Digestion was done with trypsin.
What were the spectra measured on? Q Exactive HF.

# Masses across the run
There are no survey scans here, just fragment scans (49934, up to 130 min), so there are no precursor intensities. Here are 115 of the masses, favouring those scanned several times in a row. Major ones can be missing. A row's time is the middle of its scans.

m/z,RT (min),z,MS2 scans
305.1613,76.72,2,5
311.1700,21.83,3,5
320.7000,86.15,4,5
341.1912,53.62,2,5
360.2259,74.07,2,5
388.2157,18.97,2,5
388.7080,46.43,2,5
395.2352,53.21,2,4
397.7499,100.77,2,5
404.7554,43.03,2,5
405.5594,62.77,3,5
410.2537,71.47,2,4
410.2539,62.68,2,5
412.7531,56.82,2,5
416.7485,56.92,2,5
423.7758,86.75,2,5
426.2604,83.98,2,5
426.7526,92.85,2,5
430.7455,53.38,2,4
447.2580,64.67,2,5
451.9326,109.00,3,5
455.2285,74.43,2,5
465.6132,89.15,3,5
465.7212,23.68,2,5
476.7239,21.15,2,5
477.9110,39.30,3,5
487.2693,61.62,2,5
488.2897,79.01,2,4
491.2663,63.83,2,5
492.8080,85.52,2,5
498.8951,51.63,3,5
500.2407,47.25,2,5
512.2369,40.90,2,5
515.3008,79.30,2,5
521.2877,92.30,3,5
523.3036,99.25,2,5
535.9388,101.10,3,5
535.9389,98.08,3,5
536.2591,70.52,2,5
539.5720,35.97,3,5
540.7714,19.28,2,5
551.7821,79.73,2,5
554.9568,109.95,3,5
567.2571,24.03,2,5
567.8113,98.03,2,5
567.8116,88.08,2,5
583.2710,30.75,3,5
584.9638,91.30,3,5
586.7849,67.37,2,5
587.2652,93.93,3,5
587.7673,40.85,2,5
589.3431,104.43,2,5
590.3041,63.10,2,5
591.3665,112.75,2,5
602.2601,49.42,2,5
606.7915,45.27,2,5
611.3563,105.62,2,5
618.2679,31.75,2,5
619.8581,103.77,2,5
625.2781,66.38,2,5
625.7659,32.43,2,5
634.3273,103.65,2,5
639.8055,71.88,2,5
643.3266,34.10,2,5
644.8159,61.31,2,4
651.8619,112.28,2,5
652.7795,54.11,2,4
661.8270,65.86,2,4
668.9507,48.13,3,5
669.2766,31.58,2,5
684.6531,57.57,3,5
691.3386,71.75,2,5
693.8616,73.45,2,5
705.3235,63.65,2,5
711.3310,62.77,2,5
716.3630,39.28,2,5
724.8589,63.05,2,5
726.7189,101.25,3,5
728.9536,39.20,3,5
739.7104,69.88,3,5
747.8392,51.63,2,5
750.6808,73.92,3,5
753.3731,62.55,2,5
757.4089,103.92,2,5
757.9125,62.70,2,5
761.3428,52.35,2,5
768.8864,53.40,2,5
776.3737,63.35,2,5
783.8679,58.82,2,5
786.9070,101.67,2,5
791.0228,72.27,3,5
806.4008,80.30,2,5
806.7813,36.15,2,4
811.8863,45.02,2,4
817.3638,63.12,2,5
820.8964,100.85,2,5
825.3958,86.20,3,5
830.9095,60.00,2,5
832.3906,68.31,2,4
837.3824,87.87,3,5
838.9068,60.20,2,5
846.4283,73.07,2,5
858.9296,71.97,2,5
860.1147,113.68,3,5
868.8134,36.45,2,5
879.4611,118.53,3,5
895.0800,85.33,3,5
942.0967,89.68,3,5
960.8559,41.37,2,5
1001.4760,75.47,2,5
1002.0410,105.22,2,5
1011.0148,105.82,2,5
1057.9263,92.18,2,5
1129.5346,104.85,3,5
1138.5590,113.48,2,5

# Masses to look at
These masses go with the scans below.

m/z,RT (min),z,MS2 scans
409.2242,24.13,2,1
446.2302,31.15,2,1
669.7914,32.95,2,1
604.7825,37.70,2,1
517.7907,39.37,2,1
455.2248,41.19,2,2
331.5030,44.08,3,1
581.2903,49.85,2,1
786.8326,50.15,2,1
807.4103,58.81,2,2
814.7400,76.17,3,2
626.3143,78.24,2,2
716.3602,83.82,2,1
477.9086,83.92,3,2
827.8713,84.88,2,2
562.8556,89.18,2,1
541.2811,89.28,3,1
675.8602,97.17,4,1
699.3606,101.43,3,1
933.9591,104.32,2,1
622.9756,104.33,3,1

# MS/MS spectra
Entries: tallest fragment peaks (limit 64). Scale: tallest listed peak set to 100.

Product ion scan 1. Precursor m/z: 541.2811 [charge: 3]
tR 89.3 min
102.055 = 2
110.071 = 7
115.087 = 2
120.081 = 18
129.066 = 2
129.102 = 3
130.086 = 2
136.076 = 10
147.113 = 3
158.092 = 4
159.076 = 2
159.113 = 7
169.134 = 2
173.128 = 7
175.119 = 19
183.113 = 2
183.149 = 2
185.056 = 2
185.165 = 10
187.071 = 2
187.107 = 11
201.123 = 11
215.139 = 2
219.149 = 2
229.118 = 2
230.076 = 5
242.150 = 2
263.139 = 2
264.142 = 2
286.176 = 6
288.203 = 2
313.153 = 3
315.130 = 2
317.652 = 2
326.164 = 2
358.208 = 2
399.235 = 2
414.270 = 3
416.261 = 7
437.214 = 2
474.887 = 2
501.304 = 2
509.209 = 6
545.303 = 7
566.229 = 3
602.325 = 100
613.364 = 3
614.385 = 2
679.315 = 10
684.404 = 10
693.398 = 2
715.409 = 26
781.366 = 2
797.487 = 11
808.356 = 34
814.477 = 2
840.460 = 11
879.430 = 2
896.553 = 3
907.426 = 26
Ion assignments: y1 at 175.119, y2 at 288.203, y3 at 416.261, y4 at 545.303, y5 at 602.325, y6 at 715.409, y6++ at 358.208, y7 at 814.477, b2 at 230.076, b5 at 509.209, b6 at 566.229, b7 at 679.315, b8 at 808.356, b9 at 907.426, y1-NH3 at 158.092, y3-NH3 at 399.235, a9 at 879.430, int. GE-CO at 159.076, int. GE at 187.071, int. EV-CO at 201.123, int. EV at 229.118, int. QL at 242.150, int. GEQ at 315.130, int. HGIE at 437.214, immonium E at 102.055, immonium H at 110.071
Peptide call: N[+0.9840]NAAHGIEVIGEQLR
Estimated confidence: 75%
Next best: NN[+0.9840]AAHGIEVIGEQLR (20%)
The fragments leave the site open.

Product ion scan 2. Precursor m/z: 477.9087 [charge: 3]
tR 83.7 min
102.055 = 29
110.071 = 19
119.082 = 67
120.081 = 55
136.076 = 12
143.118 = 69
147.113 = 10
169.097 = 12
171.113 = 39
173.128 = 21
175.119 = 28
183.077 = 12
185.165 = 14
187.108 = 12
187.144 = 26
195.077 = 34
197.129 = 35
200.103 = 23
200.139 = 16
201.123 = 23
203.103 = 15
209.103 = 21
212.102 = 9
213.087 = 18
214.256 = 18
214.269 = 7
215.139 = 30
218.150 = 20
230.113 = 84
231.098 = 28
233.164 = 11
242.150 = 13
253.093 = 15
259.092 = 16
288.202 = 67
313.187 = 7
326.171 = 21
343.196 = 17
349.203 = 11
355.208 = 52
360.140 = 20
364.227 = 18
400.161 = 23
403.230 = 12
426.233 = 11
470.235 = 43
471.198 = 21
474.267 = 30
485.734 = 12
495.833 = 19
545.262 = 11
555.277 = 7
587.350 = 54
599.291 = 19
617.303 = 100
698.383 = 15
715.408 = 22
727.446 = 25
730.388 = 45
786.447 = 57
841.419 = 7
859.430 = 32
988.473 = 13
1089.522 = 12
Ion assignments: y1 at 147.113, y2 at 218.150, y3 at 355.208, y4 at 470.235, y5 at 617.303, y6 at 730.388, y7 at 859.430, y8 at 988.473, y9 at 1089.522, y9++ at 545.262, b2 at 230.113, b3 at 343.196, y2-H2O at 200.139, y2-NH3 at 201.123, y5-H2O at 599.291, y7-H2O at 841.419, y8-H2O++ at 485.734, b2-H2O at 212.102, b2-NH3 at 213.087, b3-NH3 at 326.171, b4-H2O at 426.233, b5-H2O at 555.277, int. TEE at 360.140, int. FDH at 400.161, int. FDHA at 471.198, immonium E at 102.055, immonium H at 110.071, immonium F at 120.081
Peptide call: TQLTEEIFDHAK
Estimated confidence: 99%
Next best: none

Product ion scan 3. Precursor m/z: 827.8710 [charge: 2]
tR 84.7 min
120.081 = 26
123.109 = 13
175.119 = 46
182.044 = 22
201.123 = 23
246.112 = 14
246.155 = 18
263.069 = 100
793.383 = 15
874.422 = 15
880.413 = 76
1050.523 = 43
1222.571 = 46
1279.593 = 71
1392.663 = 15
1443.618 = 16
Ion assignments: y1 at 175.119, y2 at 246.155, y7 at 793.383, y8 at 880.413, y10 at 1050.523, y12 at 1222.571, y13 at 1279.593, y14 at 1392.663, b2 at 263.069, int. IS at 201.123, immonium F at 120.081
Peptide call: DM[+15.9949]LGGN[+0.9840]GISDEFGVAR
Estimated confidence: 98%
Next best: none

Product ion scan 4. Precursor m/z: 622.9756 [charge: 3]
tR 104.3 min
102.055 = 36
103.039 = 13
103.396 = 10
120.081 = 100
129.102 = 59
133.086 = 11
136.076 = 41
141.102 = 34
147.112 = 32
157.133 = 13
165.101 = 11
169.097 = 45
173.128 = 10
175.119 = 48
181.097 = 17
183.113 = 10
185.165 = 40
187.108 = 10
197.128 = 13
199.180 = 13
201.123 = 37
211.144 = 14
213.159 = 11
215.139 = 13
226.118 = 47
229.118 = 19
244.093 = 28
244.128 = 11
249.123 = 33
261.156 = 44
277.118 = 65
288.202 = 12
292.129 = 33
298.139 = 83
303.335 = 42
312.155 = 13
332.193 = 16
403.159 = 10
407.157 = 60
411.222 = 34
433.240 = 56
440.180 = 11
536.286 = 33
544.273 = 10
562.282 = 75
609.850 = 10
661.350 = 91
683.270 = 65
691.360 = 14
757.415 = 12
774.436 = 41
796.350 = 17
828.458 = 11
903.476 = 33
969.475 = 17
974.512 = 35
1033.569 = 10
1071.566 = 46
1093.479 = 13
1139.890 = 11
Ion assignments: y1 at 147.112, y2 at 261.156, y3 at 332.193, y4 at 433.240, y5 at 562.282, y6 at 661.350, y7 at 774.436, y8 at 903.476, y9 at 974.512, y10 at 1071.566, y10++ at 536.286, b2 at 277.118, b3 at 440.180, b5 at 683.270, b6 at 796.350, b9 at 1093.479, y1-H2O at 129.102, y2-NH3 at 244.128, y5-H2O at 544.273, y7-NH3 at 757.415, a2 at 249.123, int. PA-CO at 141.102, int. PA at 169.097, int. LV-CO at 185.165, int. DI-CO at 201.123, int. IP at 211.144, int. LV at 213.159, int. DI at 229.118, int. QD at 244.093, int. YQ at 292.129, int. PAE at 298.139, int. YQD at 407.157, int. IPAE at 411.222, immonium E at 102.055, immonium F at 120.081, immonium Y at 136.076
Peptide call: FEYQDIPAELVETANK
Estimated confidence: 99%
Next best: none

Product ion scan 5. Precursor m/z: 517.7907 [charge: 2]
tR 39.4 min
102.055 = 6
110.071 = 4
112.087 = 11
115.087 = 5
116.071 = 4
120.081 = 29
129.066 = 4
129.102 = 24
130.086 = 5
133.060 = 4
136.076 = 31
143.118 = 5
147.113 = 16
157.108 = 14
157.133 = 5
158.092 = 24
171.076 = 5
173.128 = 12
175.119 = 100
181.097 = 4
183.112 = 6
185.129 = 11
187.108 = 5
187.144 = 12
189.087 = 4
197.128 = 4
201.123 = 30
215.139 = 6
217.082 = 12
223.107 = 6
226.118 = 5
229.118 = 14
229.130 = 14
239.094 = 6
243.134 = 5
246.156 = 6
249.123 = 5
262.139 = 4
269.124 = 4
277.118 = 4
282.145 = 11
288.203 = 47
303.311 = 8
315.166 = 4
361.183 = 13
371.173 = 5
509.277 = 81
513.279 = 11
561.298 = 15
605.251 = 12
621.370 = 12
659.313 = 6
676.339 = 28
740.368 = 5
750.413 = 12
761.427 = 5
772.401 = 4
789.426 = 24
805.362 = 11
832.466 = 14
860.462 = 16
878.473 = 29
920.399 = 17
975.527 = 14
Ion assignments: y1 at 175.119, y2 at 246.156, y5 at 621.370, y7 at 878.473, b4 at 513.279, b5 at 676.339, b6 at 789.426, b7 at 860.462, y1-H2O at 157.108, y1-NH3 at 158.092, y2-NH3 at 229.130, b2-NH3 at 269.124, b5-NH3 at 659.313, b6-NH3 at 772.401, a6 at 761.427, a7 at 832.466, parent-NH3++ at 509.277, int. LA-CO at 157.133, int. LA at 185.129, immonium R-NH3 at 112.087, immonium Y at 136.076
Peptide call: RQ[+0.9840]QVYLAR
Estimated confidence: 50%
Next best: RQQ[+0.9840]VYLAR (45%)
The fragments leave the site open.

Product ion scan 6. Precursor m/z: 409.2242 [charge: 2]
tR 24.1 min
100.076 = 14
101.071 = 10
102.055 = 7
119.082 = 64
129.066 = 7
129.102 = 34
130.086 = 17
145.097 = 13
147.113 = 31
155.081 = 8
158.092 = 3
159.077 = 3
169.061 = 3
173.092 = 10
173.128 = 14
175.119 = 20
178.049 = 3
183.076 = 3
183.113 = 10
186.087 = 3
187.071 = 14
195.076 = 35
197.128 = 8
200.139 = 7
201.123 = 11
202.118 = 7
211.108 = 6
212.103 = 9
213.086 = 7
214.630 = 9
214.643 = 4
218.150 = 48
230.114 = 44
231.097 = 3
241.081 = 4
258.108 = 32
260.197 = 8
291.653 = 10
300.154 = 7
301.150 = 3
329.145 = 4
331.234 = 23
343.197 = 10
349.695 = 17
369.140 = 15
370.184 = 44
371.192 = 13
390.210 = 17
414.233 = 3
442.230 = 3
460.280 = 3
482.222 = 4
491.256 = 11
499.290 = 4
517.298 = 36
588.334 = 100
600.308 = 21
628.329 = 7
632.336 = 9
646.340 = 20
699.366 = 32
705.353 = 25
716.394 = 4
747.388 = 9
Ion assignments: y1 at 147.113, y2 at 218.150, y3 at 331.234, y4 at 460.280, y5 at 517.298, y6 at 588.334, y7 at 716.394, b2 at 230.114, b3 at 301.150, y1-H2O at 129.102, y1-NH3 at 130.086, y2-H2O at 200.139, y2-NH3 at 201.123, y5-H2O at 499.290, y7-NH3 at 699.366, y7-H2O++ at 349.695, b2-H2O at 212.103, b2-NH3 at 213.086, a2 at 202.118, int. AG at 129.066, int. GE-CO at 159.077, int. GE-H2O at 169.061, int. GE at 187.071, int. AGE at 258.108, int. GEI at 300.154, int. AGEI at 371.192, immonium Q at 101.071, immonium E at 102.055
Peptide call: TQAGEIAK
Estimated confidence: 99%
Next best: none

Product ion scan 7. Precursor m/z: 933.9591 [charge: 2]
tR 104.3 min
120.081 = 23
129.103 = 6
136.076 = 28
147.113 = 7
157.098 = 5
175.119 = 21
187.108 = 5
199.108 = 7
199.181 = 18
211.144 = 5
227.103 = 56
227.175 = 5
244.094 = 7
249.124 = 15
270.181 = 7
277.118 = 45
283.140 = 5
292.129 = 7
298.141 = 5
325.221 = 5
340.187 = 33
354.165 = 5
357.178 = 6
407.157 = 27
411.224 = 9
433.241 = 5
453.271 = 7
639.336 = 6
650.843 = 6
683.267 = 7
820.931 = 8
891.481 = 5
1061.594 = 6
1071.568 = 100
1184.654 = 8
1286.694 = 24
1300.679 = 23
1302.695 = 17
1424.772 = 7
The same neutral mass as scan 4, at another charge and at about the same time. The peaks in common include that scan's b2, b5, y1, y4 and y10.
Ion assignments: y1 at 147.113, y4 at 433.241, y10 at 1071.568, y11 at 1184.654, b2 at 277.118, b5 at 683.267, y1-H2O at 129.103, a2 at 249.124, int. IP at 211.144, int. QD at 244.094, int. YQ at 292.129, int. PAE at 298.141, int. QDI at 357.178, int. YQD at 407.157, int. IPAE at 411.224, int. PAELVE at 639.336, immonium F at 120.081, immonium Y at 136.076
Peptide call: FEYQDIPAELVETANK
Estimated confidence: 90%
Next best: none

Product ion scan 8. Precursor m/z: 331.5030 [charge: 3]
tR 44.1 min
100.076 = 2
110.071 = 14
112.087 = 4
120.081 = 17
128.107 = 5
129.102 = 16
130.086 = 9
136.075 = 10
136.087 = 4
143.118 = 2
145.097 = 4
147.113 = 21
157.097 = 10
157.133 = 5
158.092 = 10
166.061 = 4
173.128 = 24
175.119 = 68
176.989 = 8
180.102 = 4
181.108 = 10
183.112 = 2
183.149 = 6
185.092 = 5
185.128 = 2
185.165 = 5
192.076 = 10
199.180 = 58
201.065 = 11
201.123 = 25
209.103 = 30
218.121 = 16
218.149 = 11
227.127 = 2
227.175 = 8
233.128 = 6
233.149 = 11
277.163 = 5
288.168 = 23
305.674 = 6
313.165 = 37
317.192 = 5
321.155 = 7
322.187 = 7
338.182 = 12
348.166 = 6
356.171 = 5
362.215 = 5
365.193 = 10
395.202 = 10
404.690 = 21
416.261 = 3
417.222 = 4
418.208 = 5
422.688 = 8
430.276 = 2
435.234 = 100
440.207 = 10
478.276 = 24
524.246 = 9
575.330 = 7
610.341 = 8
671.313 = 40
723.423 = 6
Ion assignments: y1 at 175.119, y2 at 338.182, y3 at 395.202, y4 at 524.246, y5 at 671.313, y6++ at 404.690, y7++ at 440.207, b2 at 185.128, b3 at 322.187, y1-NH3 at 158.092, y2-NH3 at 321.155, a2 at 157.133, int. AHF at 356.171, immonium H at 110.071, immonium R-NH3 at 112.087, immonium F at 120.081, immonium Y at 136.075
Peptide call: IAHFEGYR
Estimated confidence: 99%
Next best: none

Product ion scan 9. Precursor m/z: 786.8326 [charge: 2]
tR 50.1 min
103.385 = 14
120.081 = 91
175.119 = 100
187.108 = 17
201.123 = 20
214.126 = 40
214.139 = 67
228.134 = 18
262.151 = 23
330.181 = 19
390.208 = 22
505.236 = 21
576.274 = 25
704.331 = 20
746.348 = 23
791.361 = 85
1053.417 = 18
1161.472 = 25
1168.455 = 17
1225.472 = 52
Ion assignments: y1 at 175.119, y2 at 262.151, y3 at 390.208, y4 at 505.236, y5 at 576.274, y6 at 704.331, y7 at 791.361, y9 at 1053.417, y10 at 1168.455, y11 at 1225.472, b2 at 201.123, y11-CH4SO at 1161.472, b3-H2O at 330.181, immonium F at 120.081
Peptide call: LSFGDDM[+15.9949]SQADQSR
Estimated confidence: 99%
Next best: none

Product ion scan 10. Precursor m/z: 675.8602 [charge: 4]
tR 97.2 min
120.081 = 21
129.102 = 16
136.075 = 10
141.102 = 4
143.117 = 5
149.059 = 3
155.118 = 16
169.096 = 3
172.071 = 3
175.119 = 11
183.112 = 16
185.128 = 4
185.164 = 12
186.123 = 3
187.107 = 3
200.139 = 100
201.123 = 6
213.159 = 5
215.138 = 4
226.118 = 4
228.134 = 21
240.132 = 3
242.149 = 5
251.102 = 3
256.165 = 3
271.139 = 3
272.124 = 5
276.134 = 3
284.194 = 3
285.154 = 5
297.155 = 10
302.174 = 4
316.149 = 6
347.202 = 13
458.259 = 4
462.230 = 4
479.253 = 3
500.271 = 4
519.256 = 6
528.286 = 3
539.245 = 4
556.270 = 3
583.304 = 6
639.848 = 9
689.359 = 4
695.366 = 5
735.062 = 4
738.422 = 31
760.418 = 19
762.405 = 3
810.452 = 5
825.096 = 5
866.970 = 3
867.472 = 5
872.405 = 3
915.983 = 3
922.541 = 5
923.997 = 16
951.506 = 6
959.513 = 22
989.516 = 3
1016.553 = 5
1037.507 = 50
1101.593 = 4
Ion assignments: y1 at 175.119, y3 at 347.202, y4 at 462.230, y7 at 689.359, y10 at 1037.507, y10++ at 519.256, y11++ at 583.304, y12++ at 639.848, y14++ at 760.418, y16++ at 866.970, y17++ at 923.997, y18++ at 959.513, y21++ at 1101.593, y24+++ at 825.096, b2 at 228.134, b3 at 285.154, b6 at 556.270, y13-NH3++ at 695.366, b6-NH3 at 539.245, a2 at 200.139, int. GN at 172.071, int. LA at 185.128, int. VL-CO at 185.164, int. VL at 213.159, int. LQ at 242.149, int. VGN at 271.139, int. GDV at 272.124, int. VDT at 316.149, y16++ iso1 at 867.472
Peptide call: NIGDVGNLANNVLQLKPHNAGVDTAR
Estimated confidence: 99%
Next best: none

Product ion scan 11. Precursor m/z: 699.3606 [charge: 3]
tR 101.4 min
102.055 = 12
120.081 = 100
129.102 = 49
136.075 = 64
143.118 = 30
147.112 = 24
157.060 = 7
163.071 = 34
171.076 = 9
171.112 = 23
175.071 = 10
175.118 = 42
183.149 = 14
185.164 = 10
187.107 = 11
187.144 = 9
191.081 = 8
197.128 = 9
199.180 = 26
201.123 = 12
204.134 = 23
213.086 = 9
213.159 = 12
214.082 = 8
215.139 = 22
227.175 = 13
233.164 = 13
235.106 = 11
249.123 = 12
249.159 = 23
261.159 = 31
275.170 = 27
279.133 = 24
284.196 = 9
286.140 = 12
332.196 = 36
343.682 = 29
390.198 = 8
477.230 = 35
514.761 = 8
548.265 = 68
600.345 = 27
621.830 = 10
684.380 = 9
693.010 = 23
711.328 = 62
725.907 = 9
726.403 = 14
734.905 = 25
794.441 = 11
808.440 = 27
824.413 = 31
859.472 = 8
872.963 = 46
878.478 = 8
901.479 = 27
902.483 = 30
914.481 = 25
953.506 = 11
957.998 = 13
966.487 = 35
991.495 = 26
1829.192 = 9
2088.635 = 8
Ion assignments: y1 at 147.112, y2 at 204.134, y3 at 275.170, y4 at 390.198, y5 at 477.230, y6 at 548.265, y7 at 711.328, y8 at 824.413, b2 at 171.112, b3 at 286.140, y1-H2O at 129.102, y2-NH3 at 187.107, a2 at 143.118, parent-NH3+++ at 693.010, immonium E at 102.055, immonium Y at 136.075
Peptide call: LGDDEDLKGLTLLYASDAGK as its M+2 isotope
Estimated confidence: 99%
Next best: none

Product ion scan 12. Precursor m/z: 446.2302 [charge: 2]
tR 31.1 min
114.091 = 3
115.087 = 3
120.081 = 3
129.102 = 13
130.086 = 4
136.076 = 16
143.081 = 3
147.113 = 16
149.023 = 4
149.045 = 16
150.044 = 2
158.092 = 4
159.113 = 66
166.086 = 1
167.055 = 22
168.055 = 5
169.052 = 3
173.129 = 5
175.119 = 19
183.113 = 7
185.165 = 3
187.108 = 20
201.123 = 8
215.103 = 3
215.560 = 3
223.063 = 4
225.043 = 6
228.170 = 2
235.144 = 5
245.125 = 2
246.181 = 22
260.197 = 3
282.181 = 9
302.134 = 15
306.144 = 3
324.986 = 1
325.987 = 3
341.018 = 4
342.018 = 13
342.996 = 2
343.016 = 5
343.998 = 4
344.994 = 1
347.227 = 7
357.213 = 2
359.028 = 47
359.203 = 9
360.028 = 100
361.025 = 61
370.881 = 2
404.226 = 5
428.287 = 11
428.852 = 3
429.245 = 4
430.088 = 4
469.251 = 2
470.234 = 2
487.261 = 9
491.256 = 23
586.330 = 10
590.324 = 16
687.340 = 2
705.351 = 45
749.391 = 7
Ion assignments: y1 at 175.119, y4 at 404.226, y5 at 491.256, y6 at 590.324, y7 at 705.351, b2 at 187.108, b3 at 302.134, y1-NH3 at 158.092, y7-H2O at 687.340, a2 at 159.113
Peptide call: SVDVSSAAR
Estimated confidence: 99%
Next best: none

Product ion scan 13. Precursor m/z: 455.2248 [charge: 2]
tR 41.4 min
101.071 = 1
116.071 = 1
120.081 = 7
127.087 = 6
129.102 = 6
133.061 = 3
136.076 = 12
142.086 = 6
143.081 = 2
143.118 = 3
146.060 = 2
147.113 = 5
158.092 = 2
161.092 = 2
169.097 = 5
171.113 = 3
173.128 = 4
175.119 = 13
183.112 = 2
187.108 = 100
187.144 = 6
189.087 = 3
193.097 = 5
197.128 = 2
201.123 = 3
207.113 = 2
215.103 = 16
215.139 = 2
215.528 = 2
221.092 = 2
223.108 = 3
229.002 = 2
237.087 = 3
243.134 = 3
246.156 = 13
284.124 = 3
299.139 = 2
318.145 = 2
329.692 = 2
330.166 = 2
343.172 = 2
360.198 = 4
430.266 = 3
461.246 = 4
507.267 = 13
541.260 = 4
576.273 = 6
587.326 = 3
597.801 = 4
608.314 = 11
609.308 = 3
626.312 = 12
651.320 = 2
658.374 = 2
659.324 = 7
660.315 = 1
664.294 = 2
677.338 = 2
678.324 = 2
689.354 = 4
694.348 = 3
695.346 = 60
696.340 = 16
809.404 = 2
Ion assignments: y1 at 175.119, y2 at 246.156, y3 at 360.198, y4 at 507.267, y5 at 608.314, y6 at 695.346, b2 at 215.103, b6 at 664.294, y1-NH3 at 158.092, y3-NH3 at 343.172, y6-H2O at 677.338, y6-NH3 at 678.324, b3-H2O at 284.124, a2 at 187.108, int. ST-CO at 161.092, int. ST at 189.087, immonium F at 120.081
Peptide call: N[+0.9840]VSTFNAR
Estimated confidence: 98%
Next best: none

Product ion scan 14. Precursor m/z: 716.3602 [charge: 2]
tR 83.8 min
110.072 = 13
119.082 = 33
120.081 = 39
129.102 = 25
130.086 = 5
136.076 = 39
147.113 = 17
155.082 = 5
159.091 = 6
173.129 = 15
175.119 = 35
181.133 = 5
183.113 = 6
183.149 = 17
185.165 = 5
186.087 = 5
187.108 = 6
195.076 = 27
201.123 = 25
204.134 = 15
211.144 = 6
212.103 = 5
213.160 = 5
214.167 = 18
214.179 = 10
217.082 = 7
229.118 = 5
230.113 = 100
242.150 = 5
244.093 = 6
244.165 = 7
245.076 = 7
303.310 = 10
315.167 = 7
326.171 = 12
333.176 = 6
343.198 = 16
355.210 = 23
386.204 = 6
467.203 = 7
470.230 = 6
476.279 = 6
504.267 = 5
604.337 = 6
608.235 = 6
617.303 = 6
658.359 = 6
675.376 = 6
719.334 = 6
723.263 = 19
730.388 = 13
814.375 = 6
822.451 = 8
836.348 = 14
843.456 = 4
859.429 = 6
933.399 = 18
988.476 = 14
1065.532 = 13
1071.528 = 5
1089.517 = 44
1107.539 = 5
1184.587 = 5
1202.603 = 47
The same neutral mass as scan 2, in a different charge state and at about the same time. Recurring here: that scan's b3, y1, y3, y5, y6, y7, y8 and y9.
Ion assignments: y1 at 147.113, y3 at 355.210, y5 at 617.303, y6 at 730.388, y7 at 859.429, y8 at 988.476, y9 at 1089.517, y10 at 1202.603, b2 at 230.113, b3 at 343.198, y1-H2O at 129.102, y1-NH3 at 130.086, y2-NH3 at 201.123, y10-H2O at 1184.587, b2-H2O at 212.103, b3-NH3 at 326.171, int. QL at 242.150, immonium H at 110.072, immonium F at 120.081
Peptide call: TQLTEEIFDHAK
Estimated confidence: 99%
Next best: none
Probably co-isolated: DSYNEFAQLTSR (2+), giving y1 at 175.119, y4 at 476.279, y5 at 604.337, y6 at 675.376, y7 at 822.451, y9 at 1065.532

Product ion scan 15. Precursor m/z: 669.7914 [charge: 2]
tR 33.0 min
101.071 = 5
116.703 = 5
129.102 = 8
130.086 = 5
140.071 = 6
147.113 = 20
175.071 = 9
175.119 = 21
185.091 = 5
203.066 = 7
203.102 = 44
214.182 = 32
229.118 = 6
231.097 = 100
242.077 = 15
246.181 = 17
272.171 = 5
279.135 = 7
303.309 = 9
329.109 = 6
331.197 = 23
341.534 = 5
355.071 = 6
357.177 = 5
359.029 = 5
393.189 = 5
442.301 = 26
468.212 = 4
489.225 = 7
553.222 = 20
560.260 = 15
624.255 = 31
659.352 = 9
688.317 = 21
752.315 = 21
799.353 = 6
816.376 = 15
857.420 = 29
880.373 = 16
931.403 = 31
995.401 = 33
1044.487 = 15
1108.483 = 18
Ion assignments: y1 at 175.119, y3 at 393.189, y4 at 553.222, y5 at 624.255, y6 at 752.315, y7 at 880.373, y8 at 995.401, y9 at 1108.483, b2 at 231.097, y4-CH4SO at 489.225, y5-CH4SO at 560.260, y6-CH4SO at 688.317, y7-CH4SO at 816.376, y8-CH4SO at 931.403, y9-CH4SO at 1044.487, a2 at 203.102, int. ID at 229.118, int. IDQ at 357.177, immonium Q at 101.071
Peptide call: TEIDQQAC[+57.0215]M[+15.9949]AR
Estimated confidence: 99%
Next best: none

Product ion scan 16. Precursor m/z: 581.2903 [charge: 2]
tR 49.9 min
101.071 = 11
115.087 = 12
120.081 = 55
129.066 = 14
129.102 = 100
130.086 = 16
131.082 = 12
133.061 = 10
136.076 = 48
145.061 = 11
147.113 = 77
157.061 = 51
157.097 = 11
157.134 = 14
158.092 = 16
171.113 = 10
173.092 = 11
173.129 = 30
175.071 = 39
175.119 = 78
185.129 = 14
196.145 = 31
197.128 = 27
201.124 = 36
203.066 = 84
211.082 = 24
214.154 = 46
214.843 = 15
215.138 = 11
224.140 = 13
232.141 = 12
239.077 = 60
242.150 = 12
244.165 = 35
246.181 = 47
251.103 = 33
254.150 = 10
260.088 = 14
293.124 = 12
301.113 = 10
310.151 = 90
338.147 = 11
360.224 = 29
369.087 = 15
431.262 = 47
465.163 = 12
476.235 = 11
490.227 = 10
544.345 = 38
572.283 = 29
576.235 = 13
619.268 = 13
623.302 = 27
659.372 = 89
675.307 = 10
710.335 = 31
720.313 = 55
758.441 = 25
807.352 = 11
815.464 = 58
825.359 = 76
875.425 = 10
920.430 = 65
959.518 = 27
Ion assignments: y1 at 175.119, y4 at 490.227, y5 at 619.268, y6 at 720.313, y8 at 920.430, b2 at 242.150, y1-NH3 at 158.092, b2-H2O at 224.140, a1 at 101.071, a2 at 214.154, parent-H2O++ at 572.283
Peptide call: QLSLTEEGER
Estimated confidence: 99%
Next best: none

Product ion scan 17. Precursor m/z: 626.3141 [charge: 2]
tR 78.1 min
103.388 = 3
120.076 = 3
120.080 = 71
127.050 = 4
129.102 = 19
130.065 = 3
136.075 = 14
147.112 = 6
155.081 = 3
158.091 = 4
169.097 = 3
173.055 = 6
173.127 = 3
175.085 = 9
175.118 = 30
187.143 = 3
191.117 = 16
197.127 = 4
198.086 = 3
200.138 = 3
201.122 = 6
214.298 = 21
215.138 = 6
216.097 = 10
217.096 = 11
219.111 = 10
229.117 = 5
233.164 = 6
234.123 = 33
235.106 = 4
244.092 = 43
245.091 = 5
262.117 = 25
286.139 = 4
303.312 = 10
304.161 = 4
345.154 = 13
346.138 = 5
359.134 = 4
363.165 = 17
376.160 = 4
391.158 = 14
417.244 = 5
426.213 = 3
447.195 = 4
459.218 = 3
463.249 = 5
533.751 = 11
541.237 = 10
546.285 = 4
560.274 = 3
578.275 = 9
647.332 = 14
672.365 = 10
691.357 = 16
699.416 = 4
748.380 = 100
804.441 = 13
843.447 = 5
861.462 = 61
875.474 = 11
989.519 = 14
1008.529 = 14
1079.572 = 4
Ion assignments: y1 at 175.118, y2 at 304.161, y3 at 417.244, y4 at 546.285, y5 at 647.332, y6 at 748.380, y7 at 861.462, y8 at 1008.529, y9 at 1079.572, b2 at 173.055, b3 at 244.092, b4 at 391.158, y1-NH3 at 158.091, y7-H2O at 843.447, a3 at 216.097, a4 at 363.165, int. IT-CO at 187.143, int. AF-CO at 191.117, int. IT-H2O at 197.127, int. IT at 215.138, int. AF at 219.111, immonium F at 120.080
Peptide call: GDAFITTEIER
Estimated confidence: 99%
Next best: none
Probably co-isolated: NFNALLDNTTK (2+), giving y1 at 147.112, b2 at 262.117, b3 at 376.160, b4 at 447.195, y4 at 463.249, y5 at 578.275, y6 at 691.357, y7 at 804.441, y8 at 875.474, y9 at 989.519

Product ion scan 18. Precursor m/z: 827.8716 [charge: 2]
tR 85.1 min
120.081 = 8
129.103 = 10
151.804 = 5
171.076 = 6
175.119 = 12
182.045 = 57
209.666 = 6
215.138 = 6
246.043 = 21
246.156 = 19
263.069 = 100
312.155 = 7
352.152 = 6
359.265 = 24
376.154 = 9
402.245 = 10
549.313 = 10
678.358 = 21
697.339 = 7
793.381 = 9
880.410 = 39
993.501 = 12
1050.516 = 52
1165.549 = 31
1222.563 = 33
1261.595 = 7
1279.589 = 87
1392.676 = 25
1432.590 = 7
Same precursor as scan 3 and at about the same time. Recurring here: that scan's y1, y2, y7, y8, y10, y12, y13 and y14.
Ion assignments: y1 at 175.119, y2 at 246.156, y4 at 402.245, y5 at 549.313, y6 at 678.358, y7 at 793.381, y8 at 880.410, y9 at 993.501, y10 at 1050.516, y11 at 1165.549, y12 at 1222.563, y13 at 1279.589, y14 at 1392.676, b2 at 263.069, b3 at 376.154, y13-H2O at 1261.595, b3-CH4SO at 312.155, immonium F at 120.081
Peptide call: DM[+15.9949]LGGN[+0.9840]GISDEFGVAR
Estimated confidence: 99%
Next best: none

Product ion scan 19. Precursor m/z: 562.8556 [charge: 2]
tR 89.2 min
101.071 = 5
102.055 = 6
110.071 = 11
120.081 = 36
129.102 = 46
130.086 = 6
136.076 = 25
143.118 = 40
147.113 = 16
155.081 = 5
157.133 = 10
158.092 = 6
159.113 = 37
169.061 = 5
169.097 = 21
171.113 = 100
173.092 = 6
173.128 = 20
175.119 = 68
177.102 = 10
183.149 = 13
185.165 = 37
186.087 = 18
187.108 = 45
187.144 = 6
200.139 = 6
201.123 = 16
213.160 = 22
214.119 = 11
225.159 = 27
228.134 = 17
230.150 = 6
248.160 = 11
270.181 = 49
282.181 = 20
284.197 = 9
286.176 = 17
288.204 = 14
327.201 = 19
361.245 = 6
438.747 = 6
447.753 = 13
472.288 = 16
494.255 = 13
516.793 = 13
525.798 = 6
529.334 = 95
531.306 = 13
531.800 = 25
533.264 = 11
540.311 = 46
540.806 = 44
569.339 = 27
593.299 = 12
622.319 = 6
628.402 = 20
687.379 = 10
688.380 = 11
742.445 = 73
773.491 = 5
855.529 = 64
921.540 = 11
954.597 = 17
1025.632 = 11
Ion assignments: y1 at 147.113, y2 at 248.160, y3 at 361.245, y5 at 529.334, y6 at 628.402, y7 at 742.445, y8 at 855.529, y9 at 954.597, y10 at 1025.632, b2 at 171.113, b3 at 270.181, y1-H2O at 129.102, y1-NH3 at 130.086, y2-H2O at 230.150, a2 at 143.118, int. PAI at 282.181, int. AVL at 284.197, int. AIT at 286.176, int. VLN at 327.201
Peptide call: VAVLNVPAITK
Estimated confidence: 99%
Next best: none

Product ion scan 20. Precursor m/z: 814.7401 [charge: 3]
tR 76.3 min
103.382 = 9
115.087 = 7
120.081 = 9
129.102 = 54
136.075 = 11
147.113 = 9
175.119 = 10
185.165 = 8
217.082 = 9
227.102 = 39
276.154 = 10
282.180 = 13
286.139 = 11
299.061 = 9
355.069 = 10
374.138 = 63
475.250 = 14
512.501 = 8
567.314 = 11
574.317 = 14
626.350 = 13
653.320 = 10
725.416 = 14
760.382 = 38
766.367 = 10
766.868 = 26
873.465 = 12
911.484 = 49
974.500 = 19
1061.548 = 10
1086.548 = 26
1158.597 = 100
Ion assignments: y1 at 147.113, y2 at 276.154, y4 at 475.250, y5 at 574.317, y7 at 760.382, y8 at 873.465, y10 at 1061.548, y11 at 1158.597, y12++ at 653.320, y14++ at 766.367, b2 at 217.082, b6 at 626.350, b7 at 725.416, b9 at 911.484, y1-H2O at 129.102, int. EP at 227.102, int. PAI at 282.180, int. VGE at 286.139, int. PEM[+15.9949] at 374.138, int. PAIVGE at 567.314
Peptide call: SEKPAIVGEPEM[+15.9949]PSTIADVAQEK
Estimated confidence: 99%
Next best: none

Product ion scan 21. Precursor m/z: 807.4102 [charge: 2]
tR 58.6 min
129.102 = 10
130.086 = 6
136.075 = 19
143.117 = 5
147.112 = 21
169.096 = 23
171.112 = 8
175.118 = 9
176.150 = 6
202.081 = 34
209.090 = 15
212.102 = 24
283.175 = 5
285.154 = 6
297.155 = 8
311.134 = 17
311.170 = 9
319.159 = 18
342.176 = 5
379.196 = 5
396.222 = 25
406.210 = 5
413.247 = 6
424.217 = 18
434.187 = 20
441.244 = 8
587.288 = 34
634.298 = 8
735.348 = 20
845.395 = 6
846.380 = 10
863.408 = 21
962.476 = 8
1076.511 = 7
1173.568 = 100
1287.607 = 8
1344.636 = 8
Ion assignments: y1 at 147.112, y3 at 319.159, y4 at 434.187, y6 at 634.298, y7 at 735.348, y8 at 863.408, y9 at 962.476, y10 at 1076.511, y11 at 1173.568, y11++ at 587.288, y12 at 1287.607, y13 at 1344.636, b5 at 441.244, y1-NH3 at 130.086, y8-H2O at 845.395, y8-NH3 at 846.380, b5-NH3 at 424.217, a2 at 129.102, a5 at 413.247, int. GL-CO at 143.117, int. GL at 171.112, int. NP at 212.102, int. LGN at 285.154, int. PNV at 311.170, int. NVQ at 342.176
Peptide call: VGLGNPNVQTTVDGDK
Estimated confidence: 99%
Next best: none

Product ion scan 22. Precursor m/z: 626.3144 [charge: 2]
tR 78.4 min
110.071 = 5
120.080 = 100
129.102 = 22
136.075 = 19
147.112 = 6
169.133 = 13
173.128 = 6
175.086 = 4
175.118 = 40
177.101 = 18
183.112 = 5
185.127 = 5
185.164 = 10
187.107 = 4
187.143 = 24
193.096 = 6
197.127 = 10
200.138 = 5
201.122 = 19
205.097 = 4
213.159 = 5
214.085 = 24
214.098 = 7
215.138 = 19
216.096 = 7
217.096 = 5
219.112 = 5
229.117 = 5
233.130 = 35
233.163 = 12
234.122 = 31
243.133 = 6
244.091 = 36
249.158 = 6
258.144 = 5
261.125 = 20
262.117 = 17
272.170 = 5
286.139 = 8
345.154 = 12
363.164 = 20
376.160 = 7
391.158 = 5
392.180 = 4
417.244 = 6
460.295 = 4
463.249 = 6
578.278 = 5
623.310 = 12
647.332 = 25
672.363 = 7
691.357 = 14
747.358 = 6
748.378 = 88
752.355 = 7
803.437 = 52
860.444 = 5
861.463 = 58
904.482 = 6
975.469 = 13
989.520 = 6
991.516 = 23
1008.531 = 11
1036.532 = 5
Same precursor as scan 17 and at about the same time. Recurring here: that scan's b3, b4, y1, y3, y5, y6, y7 and y8.
Ion assignments: y1 at 175.118, y3 at 417.244, y5 at 647.332, y6 at 748.378, y7 at 861.463, y8 at 1008.531, b3 at 244.091, b4 at 391.158, a3 at 216.096, a4 at 363.164, int. IT-CO at 187.143, int. IT-H2O at 197.127, int. IT at 215.138, int. AF at 219.112, int. EI at 243.133, immonium F at 120.080
Peptide call: GDAFITTEIER
Estimated confidence: 99%
Next best: none
Probably co-isolated: NFNALLDNTTK (2+), giving y1 at 147.112, b2 at 262.117, b3 at 376.160, y4 at 463.249, y5 at 578.278, y6 at 691.357, y9 at 989.520

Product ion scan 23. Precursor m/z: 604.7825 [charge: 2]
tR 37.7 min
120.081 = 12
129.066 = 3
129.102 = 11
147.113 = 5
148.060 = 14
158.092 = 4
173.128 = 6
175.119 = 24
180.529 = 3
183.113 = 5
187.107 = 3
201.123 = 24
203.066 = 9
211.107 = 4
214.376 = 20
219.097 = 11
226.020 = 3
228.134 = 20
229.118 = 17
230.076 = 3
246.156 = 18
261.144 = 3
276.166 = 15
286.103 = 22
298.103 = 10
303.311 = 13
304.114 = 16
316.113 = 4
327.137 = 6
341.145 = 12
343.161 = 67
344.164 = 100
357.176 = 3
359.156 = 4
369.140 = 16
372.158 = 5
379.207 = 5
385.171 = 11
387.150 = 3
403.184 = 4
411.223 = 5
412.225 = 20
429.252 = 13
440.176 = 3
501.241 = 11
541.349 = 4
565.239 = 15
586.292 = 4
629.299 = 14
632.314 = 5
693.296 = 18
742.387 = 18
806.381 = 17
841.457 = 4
Ion assignments: y1 at 175.119, y2 at 246.156, y5 at 565.239, y6 at 693.296, y7 at 806.381, b2 at 203.066, b3 at 304.114, b4 at 403.184, y1-NH3 at 158.092, y5-CH4SO at 501.241, y6-CH4SO at 629.299, y7-CH4SO at 742.387, b3-H2O at 286.103, b4-H2O at 385.171
Peptide call: SDTVLQGM[+15.9949]DAR
Estimated confidence: 99%
Next best: none

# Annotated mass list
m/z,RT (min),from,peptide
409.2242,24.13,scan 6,TQAGEIAK
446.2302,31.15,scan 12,SVDVSSAAR
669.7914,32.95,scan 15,TEIDQQAC[+57.0215]M[+15.9949]AR
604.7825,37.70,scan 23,SDTVLQGM[+15.9949]DAR
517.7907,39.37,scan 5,RQ[+0.9840]QVYLAR (site uncertain)
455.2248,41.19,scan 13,N[+0.9840]VSTFNAR
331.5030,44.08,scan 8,IAHFEGYR
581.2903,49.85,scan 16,QLSLTEEGER
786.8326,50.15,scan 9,LSFGDDM[+15.9949]SQADQSR
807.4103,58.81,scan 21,VGLGNPNVQTTVDGDK
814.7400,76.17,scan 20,SEKPAIVGEPEM[+15.9949]PSTIADVAQEK
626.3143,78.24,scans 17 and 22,GDAFITTEIER
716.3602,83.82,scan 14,TQLTEEIFDHAK
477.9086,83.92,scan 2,TQLTEEIFDHAK
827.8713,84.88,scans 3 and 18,DM[+15.9949]LGGN[+0.9840]GISDEFGVAR
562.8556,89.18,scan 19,VAVLNVPAITK
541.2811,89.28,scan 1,N[+0.9840]NAAHGIEVIGEQLR (site uncertain)
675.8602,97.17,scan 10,NIGDVGNLANNVLQLKPHNAGVDTAR
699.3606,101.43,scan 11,LGDDEDLKGLTLLYASDAGK as its M+2 isotope
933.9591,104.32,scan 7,FEYQDIPAELVETANK
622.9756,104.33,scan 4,FEYQDIPAELVETANK